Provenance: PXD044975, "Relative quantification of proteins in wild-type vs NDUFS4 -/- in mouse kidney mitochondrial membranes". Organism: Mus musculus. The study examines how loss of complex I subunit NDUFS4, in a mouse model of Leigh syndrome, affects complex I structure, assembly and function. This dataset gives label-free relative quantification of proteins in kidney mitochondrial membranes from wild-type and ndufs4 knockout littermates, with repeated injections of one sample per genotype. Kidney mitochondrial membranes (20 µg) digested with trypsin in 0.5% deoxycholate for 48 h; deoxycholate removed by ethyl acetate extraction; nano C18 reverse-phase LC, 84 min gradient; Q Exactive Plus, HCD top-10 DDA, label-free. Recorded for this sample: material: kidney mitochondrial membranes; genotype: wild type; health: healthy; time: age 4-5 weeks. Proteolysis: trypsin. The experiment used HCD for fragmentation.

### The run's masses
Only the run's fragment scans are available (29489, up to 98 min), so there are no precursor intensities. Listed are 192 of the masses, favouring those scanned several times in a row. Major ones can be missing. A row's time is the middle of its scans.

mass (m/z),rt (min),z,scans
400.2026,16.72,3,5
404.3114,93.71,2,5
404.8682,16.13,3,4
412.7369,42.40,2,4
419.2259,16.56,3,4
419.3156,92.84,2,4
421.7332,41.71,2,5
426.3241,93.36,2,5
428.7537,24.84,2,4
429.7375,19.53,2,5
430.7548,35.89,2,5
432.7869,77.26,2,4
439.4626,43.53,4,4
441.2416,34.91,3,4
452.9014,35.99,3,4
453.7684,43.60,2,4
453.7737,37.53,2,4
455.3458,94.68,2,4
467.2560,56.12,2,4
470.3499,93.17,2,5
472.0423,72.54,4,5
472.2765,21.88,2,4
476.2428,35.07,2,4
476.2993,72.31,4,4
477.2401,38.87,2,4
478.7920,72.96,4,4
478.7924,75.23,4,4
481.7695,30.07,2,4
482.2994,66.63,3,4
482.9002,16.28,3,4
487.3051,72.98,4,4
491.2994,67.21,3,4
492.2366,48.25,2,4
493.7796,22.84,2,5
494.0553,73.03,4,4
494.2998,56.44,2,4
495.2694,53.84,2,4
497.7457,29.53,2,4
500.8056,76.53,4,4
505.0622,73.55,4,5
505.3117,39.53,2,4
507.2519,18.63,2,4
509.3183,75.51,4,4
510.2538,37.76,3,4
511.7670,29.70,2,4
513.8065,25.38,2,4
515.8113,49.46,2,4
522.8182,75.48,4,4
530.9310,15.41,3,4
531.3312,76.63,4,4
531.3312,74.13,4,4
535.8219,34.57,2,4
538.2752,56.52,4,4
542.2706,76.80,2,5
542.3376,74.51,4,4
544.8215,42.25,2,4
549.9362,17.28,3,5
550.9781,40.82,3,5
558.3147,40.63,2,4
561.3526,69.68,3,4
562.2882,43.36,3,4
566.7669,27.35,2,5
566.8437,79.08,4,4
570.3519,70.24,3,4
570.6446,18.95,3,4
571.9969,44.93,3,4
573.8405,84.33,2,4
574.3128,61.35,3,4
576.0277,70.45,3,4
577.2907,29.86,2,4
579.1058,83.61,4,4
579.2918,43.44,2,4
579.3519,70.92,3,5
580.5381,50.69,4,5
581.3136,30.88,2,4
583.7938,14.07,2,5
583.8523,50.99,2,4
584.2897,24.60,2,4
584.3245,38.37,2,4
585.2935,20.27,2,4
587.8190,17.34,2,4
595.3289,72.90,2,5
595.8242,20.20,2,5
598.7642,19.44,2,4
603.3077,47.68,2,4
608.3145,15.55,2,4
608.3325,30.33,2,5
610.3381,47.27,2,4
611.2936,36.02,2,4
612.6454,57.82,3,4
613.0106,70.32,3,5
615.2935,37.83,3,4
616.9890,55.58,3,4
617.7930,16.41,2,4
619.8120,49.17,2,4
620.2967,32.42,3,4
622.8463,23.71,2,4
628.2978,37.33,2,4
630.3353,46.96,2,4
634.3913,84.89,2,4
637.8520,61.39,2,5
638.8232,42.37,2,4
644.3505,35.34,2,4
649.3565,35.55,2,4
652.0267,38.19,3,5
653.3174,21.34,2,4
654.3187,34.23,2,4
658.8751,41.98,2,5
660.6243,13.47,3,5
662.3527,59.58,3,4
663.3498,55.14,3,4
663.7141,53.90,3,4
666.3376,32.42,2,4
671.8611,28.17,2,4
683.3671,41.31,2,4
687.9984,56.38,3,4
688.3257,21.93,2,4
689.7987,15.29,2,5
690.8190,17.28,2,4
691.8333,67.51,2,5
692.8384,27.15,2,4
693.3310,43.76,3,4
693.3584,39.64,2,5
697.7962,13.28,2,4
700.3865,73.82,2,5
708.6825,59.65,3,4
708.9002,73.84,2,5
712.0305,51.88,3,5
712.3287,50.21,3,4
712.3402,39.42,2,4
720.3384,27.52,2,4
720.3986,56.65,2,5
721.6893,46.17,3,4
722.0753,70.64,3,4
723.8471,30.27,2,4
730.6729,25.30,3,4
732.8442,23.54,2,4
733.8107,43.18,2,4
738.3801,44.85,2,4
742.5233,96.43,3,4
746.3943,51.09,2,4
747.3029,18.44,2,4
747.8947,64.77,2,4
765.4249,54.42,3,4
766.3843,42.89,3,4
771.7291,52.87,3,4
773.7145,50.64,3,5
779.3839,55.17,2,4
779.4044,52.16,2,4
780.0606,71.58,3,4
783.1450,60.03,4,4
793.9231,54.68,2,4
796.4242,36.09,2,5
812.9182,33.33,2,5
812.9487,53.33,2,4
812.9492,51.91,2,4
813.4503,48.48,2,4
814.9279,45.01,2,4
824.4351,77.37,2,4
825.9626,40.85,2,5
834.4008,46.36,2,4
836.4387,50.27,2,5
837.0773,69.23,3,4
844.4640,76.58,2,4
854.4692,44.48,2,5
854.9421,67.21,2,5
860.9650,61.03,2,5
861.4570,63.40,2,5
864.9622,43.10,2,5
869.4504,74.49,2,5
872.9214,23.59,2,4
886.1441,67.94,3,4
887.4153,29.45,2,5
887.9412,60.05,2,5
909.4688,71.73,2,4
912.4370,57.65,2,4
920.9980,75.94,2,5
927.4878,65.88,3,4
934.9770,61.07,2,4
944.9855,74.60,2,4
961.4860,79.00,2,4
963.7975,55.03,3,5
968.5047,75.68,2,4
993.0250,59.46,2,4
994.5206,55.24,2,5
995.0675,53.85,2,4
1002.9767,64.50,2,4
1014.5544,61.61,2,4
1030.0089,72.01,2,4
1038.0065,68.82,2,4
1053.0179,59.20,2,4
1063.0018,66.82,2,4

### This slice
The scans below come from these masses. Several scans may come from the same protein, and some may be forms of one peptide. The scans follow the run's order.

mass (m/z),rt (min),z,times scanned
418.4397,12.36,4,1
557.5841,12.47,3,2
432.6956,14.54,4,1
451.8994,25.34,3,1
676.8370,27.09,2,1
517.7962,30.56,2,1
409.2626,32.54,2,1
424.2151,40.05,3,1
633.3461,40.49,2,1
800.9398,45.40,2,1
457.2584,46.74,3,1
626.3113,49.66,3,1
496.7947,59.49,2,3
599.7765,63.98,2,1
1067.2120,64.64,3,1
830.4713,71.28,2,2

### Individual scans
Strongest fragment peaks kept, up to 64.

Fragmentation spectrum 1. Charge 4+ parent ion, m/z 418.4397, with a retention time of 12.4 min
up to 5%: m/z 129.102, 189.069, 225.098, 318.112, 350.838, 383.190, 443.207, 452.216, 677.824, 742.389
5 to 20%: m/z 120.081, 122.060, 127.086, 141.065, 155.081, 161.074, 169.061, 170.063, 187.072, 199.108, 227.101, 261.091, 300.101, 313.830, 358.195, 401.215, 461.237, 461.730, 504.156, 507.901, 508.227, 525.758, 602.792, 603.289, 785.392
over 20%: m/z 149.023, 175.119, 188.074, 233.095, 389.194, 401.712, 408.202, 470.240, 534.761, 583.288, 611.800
Ion assignments:
611.800  y11^2
470.240  y8^2
408.202  y11^3
401.712  y7^2
233.095  a2
389.194  y10^3
583.288  y10^2
175.119  y1
534.761  y9^2
525.758  y9-H2O^2
401.215  y3
161.074  int(GM-CO)
313.830  y8^3
603.289  y11-NH3^2
127.086  int(GP-CO)
358.195  y6^2
300.101  b3-H2O
261.091  b2
461.237  y8-H2O^2
169.061  int(EG-H2O)
461.730  y8-NH3^2
227.101  int(PE)
199.108  int(PE-CO)
155.081  int(GP)
602.792  y11-H2O^2
785.392  y7-NH3
187.072  int(EG)
189.069  int(GM)
318.112  b3
225.098  int(HS)
Match: MEGMGPEHSSARPER
Confidence: very high
Alternatives: nothing close

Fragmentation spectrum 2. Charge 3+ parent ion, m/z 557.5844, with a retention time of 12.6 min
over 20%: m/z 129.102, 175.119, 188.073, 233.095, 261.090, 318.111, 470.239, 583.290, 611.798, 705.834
The same neutral mass as scan 1, in a different charge state and at about the same time. Recurring here: scan 1's b2, b3, y1, y8^2, y10^2 and y11^2.
Ion assignments:
611.798  y11^2
705.834  y13^2
175.119  y1
233.095  a2
318.111  b3
470.239  y8^2
583.290  y10^2
261.090  b2
Match: MEGMGPEHSSARPER
Confidence: high
Alternatives: nothing close

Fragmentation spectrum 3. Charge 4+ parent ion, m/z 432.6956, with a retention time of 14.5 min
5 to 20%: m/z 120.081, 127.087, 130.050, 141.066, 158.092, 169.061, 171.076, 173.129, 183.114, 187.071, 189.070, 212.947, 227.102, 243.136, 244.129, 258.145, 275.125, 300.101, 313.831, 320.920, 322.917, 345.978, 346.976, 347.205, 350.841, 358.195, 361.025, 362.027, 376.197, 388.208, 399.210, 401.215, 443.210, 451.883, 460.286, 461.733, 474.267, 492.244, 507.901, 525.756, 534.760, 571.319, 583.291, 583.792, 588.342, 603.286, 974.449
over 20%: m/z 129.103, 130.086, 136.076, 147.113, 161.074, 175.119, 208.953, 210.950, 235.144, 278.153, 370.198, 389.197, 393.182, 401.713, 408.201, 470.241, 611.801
Against scan 2, this peptide measures about 57.02 Da heavier. Recurring here: that scan's y1, y8^2, y10^2 and y11^2.
Ion assignments:
611.801  y11^2
470.241  y8^2
161.074  a2
175.119  y1
408.201  y11^3
389.197  y10^3
401.713  y7^2
583.792  y10^2+i
583.291  y10^2
534.760  y9^2
300.101  b3-H2O
189.070  b2
461.733  y8-NH3^2
525.756  y9-H2O^2
401.215  y3
158.092  y1-NH3
451.883  y12^3
603.286  y11-NH3^2
313.831  y8^3
358.195  y6^2
Match: GMEGMGPEHSSARPER
Confidence: very high
Alternatives: nothing close

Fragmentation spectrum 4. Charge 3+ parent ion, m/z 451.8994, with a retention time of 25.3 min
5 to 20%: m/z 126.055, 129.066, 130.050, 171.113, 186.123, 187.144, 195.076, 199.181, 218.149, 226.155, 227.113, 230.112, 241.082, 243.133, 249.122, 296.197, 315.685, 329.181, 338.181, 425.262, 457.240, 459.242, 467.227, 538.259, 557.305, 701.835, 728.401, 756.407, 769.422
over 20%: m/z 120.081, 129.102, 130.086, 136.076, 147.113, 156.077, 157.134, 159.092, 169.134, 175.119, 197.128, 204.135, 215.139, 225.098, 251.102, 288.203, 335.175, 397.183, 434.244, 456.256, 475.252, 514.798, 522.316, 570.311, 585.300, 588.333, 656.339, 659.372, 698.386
Ion assignments:
129.102  y1-H2O
147.113  y1
204.135  y2
225.098  b2
130.086  y1-NH3
335.175  y3
434.244  y4
338.181  b3
186.123  y2-H2O
467.227  b4
538.259  b5
315.685  y6^2
Match: SHLEAADPVVMGK
Confidence: very high
Alternatives: nothing close

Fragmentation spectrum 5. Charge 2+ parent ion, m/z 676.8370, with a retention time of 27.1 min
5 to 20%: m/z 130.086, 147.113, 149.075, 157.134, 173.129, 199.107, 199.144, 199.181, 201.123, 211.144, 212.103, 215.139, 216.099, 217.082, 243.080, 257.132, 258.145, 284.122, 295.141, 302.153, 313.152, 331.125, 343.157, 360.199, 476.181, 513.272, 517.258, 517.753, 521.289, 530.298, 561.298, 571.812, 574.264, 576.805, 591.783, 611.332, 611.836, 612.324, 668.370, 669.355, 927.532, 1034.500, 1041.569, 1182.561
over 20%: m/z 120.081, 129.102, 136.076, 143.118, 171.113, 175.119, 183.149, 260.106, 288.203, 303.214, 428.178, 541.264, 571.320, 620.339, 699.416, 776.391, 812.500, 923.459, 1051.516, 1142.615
Ion assignments:
923.459  y7
175.119  y1
143.118  a2
776.391  y6
171.113  b2
120.081  immonium F
1051.516  y8
303.214  y2
517.753  y8-NH3^2
1182.561  y9
591.783  y9^2
517.258  y8-H2O^2
1034.500  y8-NH3
302.153  b3
561.298  y4
Match: GIMQFTNEEKR
Confidence: very high
Alternatives: nothing close

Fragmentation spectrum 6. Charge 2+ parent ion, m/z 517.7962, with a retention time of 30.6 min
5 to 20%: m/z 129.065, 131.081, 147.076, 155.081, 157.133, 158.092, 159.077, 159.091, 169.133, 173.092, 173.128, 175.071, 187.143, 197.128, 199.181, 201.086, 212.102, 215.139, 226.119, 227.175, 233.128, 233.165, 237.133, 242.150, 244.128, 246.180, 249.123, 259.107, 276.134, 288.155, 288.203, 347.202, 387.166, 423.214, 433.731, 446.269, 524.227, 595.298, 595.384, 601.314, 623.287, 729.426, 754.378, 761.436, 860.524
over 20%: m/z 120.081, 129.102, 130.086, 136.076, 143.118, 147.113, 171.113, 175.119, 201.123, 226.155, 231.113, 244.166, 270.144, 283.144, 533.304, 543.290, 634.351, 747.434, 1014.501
Ion assignments:
634.351  y6
270.144  b3-H2O
747.434  y7
175.119  y1
533.304  y5
147.076  a2
288.155  b3
446.269  y4
175.071  b2
860.524  y8
347.202  y3
729.426  y7-H2O
158.092  y1-NH3
Match: SSLLTSVATR
Confidence: very high
Alternatives: nothing close

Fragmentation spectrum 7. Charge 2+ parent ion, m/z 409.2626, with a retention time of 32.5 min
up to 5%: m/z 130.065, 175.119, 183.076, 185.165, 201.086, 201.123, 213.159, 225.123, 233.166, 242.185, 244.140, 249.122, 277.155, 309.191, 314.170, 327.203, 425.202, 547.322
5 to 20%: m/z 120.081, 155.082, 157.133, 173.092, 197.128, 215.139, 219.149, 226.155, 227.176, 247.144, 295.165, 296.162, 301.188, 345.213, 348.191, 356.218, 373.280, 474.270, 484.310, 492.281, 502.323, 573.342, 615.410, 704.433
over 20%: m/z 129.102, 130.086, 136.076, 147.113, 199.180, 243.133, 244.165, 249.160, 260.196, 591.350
Ion assignments:
199.180  a2
244.165  y2
147.113  y1
591.350  y5
129.102  y1-H2O
130.086  y1-NH3
227.176  b2
226.155  y2-H2O
345.213  y3
120.081  immonium F
247.144  int(VF)
573.342  y5-H2O
474.270  y4-H2O
219.149  int(VF-CO)
492.281  y4
704.433  y6
348.191  int(VFT)
327.203  y3-H2O
185.165  int(IV-CO)
213.159  int(IV)
249.122  int(FT)
Match: LIVFTPK
Confidence: very high
Alternatives: nothing close

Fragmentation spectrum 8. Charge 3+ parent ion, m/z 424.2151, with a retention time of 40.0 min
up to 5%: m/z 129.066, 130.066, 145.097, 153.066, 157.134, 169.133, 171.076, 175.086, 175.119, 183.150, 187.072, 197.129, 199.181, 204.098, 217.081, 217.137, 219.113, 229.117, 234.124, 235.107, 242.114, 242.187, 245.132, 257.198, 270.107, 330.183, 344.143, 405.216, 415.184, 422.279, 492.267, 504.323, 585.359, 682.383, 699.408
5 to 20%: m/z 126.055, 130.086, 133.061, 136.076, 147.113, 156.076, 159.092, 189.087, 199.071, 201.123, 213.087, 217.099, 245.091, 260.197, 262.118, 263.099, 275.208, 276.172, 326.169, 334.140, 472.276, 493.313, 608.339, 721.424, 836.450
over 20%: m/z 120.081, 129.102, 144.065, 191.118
Ion assignments:
120.081  immonium F
129.102  y1-H2O
189.087  a2
199.071  b2-H2O
147.113  y1
836.450  y7
608.339  y5
721.424  y6
130.086  y1-NH3
493.313  y4
275.208  y2
334.140  int(AFD)
270.107  b3-H2O
344.143  int(DLD)
415.184  int(DLDA)
492.267  y8^2
217.081  b2
422.279  y3
257.198  y2-H2O
Match: DTAFDLDAFKK
Confidence: very high
Alternatives: nothing close

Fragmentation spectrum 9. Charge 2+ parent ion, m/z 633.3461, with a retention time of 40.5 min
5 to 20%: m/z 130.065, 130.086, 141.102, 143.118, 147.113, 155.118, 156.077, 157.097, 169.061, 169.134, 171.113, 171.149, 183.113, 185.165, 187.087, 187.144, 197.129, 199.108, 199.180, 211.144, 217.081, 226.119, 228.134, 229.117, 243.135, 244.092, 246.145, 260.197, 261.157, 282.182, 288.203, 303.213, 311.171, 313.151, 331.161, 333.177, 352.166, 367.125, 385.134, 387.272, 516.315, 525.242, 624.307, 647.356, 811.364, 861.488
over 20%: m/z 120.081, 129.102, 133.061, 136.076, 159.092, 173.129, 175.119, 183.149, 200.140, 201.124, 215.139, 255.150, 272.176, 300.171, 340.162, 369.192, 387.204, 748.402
Ion assignments:
200.140  a2
340.162  y3
156.077  y1
228.134  b2
311.171  b3-H2O
525.242  y5
624.307  y6
Match: NITLSLVANPSH
Confidence: low
Alternatives: nothing close

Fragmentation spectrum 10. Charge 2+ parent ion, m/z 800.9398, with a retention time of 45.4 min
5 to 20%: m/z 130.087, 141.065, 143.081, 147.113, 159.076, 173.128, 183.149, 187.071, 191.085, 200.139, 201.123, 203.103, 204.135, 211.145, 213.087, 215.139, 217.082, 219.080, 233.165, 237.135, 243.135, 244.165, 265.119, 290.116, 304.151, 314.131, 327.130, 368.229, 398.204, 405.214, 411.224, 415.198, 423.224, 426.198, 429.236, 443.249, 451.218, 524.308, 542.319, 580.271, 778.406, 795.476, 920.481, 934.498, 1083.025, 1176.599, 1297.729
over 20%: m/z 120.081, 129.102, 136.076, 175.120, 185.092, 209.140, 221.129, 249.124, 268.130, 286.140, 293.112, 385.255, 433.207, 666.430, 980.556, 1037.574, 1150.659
Ion assignments:
1037.574  y10
666.430  y6
385.255  y3
286.140  b3-H2O
433.207  b4-H2O
175.120  y1
1150.659  y11
185.092  b2-H2O
249.124  int(TF)
221.129  int(TF-CO)
120.081  immonium F
980.556  y9
183.149  int(LP-CO)
411.224  int(EPAL)
203.103  b2
795.476  y7
211.145  int(LP)
426.198  int(QEPA)
1297.729  y12
451.218  b4
423.224  a4
304.151  b3
368.229  y3-NH3
Match: TTTFIGGQEPALPLR
Confidence: very high
Alternatives: nothing close

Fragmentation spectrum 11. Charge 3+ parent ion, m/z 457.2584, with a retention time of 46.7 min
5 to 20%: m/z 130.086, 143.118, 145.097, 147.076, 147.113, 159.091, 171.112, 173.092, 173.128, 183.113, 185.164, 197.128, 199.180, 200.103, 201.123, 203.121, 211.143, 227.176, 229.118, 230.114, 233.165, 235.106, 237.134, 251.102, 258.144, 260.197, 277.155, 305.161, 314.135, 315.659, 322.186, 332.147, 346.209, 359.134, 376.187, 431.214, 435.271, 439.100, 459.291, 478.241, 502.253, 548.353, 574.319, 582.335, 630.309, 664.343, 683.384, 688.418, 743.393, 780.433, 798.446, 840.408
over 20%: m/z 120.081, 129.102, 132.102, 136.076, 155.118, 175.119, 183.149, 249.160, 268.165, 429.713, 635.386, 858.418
Ion assignments:
132.102  y1
858.418  b8
429.713  b8^2
478.241  b9^2
431.214  b4
314.135  b3-H2O
332.147  b3
315.659  b6^2
630.309  b6
743.393  b7
502.253  b5
227.176  y2-H2O
840.408  b8-H2O
Match: GHHVAQLDPLGIL
Confidence: very high
Alternatives: nothing close

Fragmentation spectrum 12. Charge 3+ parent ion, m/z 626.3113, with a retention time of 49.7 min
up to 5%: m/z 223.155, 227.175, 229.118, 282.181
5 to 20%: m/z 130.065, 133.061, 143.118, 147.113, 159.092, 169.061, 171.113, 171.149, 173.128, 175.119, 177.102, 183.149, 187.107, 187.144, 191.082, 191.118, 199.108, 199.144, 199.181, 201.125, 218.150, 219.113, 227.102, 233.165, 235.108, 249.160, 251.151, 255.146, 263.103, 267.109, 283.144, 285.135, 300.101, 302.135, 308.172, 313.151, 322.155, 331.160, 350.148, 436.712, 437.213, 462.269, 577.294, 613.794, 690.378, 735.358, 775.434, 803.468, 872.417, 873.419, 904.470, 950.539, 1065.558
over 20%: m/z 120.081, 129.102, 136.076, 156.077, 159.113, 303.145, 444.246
Ion assignments:
120.081  immonium F
136.076  immonium Y
156.077  y1
303.145  y2
171.113  b2
143.118  a2
873.419  y15-H2O^2
437.213  int(GLHE)
285.135  y2-H2O
613.794  y10^2
308.172  int(GLH)
Match: LGFYGLHESDLDKVFH
Confidence: low
Alternatives: nothing close

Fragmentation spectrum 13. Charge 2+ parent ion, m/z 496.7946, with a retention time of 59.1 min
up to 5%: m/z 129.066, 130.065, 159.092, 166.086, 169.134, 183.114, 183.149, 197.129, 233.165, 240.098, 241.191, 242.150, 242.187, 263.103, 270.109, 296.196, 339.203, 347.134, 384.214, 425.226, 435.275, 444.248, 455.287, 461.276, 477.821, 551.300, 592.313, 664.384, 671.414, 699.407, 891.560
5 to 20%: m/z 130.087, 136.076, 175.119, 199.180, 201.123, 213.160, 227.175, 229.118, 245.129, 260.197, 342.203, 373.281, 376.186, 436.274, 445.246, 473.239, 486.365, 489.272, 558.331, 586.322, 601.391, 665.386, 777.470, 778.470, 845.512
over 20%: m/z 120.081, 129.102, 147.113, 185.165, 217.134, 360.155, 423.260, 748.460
Ion assignments:
120.081  immonium F
423.260  y7^2
217.134  a2
748.460  y6
360.155  int(PFD)
147.113  y1
129.102  y1-H2O
473.239  int(PFDL)
130.087  y1-NH3
376.186  int(FDL)
601.391  y5
260.197  y2
845.512  y7
586.322  int(PFDLL)
486.365  y4
342.203  int(DLL)
245.129  b2
229.118  int(DL)
199.180  int(LL-CO)
489.272  int(FDLL)
227.175  int(LL)
373.281  y3
201.123  int(DL-CO)
263.103  int(FD)
242.187  y2-H2O
699.407  int(PFDLLL)
455.287  int(DLLL)
Match: FPFDLLLK
Confidence: very high
Alternatives: nothing close

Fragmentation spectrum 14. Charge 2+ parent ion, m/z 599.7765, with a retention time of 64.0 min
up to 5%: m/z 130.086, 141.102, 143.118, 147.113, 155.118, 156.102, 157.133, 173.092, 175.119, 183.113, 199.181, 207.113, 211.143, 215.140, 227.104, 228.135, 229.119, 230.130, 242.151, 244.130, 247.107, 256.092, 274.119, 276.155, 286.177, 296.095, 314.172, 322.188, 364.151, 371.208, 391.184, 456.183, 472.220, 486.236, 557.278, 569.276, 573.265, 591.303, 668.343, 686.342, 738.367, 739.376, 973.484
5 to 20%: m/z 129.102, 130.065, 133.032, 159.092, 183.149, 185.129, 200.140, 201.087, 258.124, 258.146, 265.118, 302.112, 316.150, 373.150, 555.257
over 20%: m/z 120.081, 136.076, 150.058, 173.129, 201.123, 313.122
Ion assignments:
136.076  immonium Y
150.058  y1
201.123  b2
173.129  a2
313.122  y2
373.150  int(DWA)
159.092  immonium W
201.087  int(AE)
302.112  int(DW)
316.150  b3
185.129  int(AL)
258.124  int(WA)
555.257  b5-H2O
274.119  int(DW-CO)
157.133  int(AL-CO)
486.236  int(DWAL)
183.113  b2-H2O
173.092  int(AE-CO)
739.376  b7-H2O
668.343  b6-H2O
573.265  b5
314.172  int(LAE)
371.208  int(WAL)
364.151  int(AEY)
472.220  int(VDWA)
230.130  int(WA-CO)
Match: TVDWALAEYM
Confidence: very high
Alternatives: nothing close

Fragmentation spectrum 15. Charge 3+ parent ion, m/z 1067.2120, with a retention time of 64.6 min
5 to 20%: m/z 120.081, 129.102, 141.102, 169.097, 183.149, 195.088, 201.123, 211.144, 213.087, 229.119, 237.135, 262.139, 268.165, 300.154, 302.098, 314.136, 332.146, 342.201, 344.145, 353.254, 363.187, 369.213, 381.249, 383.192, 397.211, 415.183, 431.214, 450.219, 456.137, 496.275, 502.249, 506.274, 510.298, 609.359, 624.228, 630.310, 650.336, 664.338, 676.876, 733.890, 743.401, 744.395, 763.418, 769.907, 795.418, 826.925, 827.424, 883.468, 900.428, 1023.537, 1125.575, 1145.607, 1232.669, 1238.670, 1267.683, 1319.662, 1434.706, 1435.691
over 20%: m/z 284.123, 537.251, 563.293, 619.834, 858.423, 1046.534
Relative to scan 11, this peptide measures about 1829.86 Da heavier. Recurring here: scan 11's b3, b4, b5, b6, b7 and b8.
Ion assignments:
1046.534  y10
858.423  b8
563.293  b11^2
537.251  y5
284.123  int(PAD)
619.834  b12^2
415.183  int(LDAD)
431.214  b4
268.165  int(PLG)
397.211  int(PADI)
650.336  y6
229.119  int(LD)
183.149  int(PL-CO)
743.401  b7
314.136  b3-H2O
763.418  y7
332.146  b3
609.359  int(PLGILD)
1434.706  y14
450.219  y4
630.310  b6
1238.670  b12
1125.575  b11
201.123  int(IS)
827.424  b16^2+i
1319.662  y13
302.098  int(DAD)
1145.607  y11
502.249  b5
381.249  int(PLGI)
826.925  b16^2
169.097  int(PA)
213.087  int(DP)
383.192  int(DPLG)
237.135  int(HV)
211.144  int(PL)
195.088  b2
141.102  int(PA-CO)
883.468  b17^2
300.154  int(LDA)
342.201  int(ILD)
262.139  y2
363.187  y3
344.145  int(DLD)
129.102  y1-H2O
733.890  b14^2
Match: GHHVAQLDPLGILDADLDSSVPADIISSTDK
Confidence: very high
Alternatives: nothing close

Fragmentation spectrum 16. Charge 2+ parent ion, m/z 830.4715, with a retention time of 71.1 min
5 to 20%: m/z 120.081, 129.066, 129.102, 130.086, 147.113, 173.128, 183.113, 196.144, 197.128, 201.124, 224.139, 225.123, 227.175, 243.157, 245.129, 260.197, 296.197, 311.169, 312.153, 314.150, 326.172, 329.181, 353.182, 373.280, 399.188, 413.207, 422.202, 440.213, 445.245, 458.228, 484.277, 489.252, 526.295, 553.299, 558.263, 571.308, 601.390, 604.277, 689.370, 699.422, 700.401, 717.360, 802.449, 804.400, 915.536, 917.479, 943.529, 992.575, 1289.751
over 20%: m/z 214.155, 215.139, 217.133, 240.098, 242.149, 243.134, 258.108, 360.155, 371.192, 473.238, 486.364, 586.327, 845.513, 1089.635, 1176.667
Relative to scan 13, the neutral mass is about 667.35 Da heavier. The peaks in common include that scan's y1, y2, y3, y4, y5 and y7.
Ion assignments:
371.192  b3
1089.635  y9
845.513  y7
243.134  b2
215.139  a2
360.155  int(PFD)
258.108  int(EQ)
1176.667  y10
240.098  int(EQ-H2O)
473.238  int(PFDL)
214.155  int(QL-CO)
217.133  int(PF-CO)
586.327  int(PFDLL)
242.149  int(QL)
486.364  y4
245.129  int(PF)
329.181  int(QLS)
604.277  int(PFPFD)
147.113  y1
353.182  b3-H2O
311.169  int(QLS-H2O)
1289.751  y11
717.360  int(PFPFDL)
260.197  y2
445.245  int(LSPF)
173.128  int(LS-CO)
225.123  b2-H2O
201.124  int(LS)
120.081  immonium F
700.401  y12-H2O^2
992.575  y8
130.086  y1-NH3
489.252  int(PFPF)
129.102  y1-H2O
458.228  int(EQLS)
484.277  b4
373.280  y3
571.308  b5
601.390  y5
183.113  int(LS-H2O)
553.299  b5-H2O
227.175  int(LL)
Match: IEQLSPFPFDLLLK
Confidence: very high
Alternatives: nothing close

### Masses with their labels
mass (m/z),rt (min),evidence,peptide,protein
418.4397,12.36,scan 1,MEGMGPEHSSARPER,Ogdh
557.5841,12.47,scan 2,MEGMGPEHSSARPER,Ogdh
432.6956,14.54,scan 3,GMEGMGPEHSSARPER,Ogdh
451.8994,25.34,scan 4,SHLEAADPVVMGK,Ogdh
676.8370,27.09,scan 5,GIMQFTNEEKR,Ogdh
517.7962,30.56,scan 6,SSLLTSVATR,Iars2
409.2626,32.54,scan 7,LIVFTPK,Ogdh
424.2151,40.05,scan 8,DTAFDLDAFKK,Ogdh
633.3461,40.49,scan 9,NITLSLVANPSH (uncertain),"Ogdh, if the peptide is right"
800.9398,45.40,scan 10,TTTFIGGQEPALPLR,Ogdh
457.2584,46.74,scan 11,GHHVAQLDPLGIL,Ogdh
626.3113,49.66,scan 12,LGFYGLHESDLDKVFH (uncertain),"Ogdh, if the peptide is right"
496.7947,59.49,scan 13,FPFDLLLK,Ogdh
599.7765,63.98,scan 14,TVDWALAEYM,Ogdh
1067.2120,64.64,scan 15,GHHVAQLDPLGILDADLDSSVPADIISSTDK,Ogdh
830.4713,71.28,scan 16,IEQLSPFPFDLLLK,Ogdh

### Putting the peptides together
- Scans 1, 2, 3, 4, 5, 7, 8, 10, 11, 13, 14, 15 and 16: 12 peptides of 2-oxoglutarate dehydrogenase complex component E1 (Ogdh, Q60597). These scans cover residues 141-171, 190-204, 242-252, 375-387, 650-659, 782-797, 854-860, 930-943 and 1011-1021 of its 1023 residues. Scans 9 and 12 may belong here too.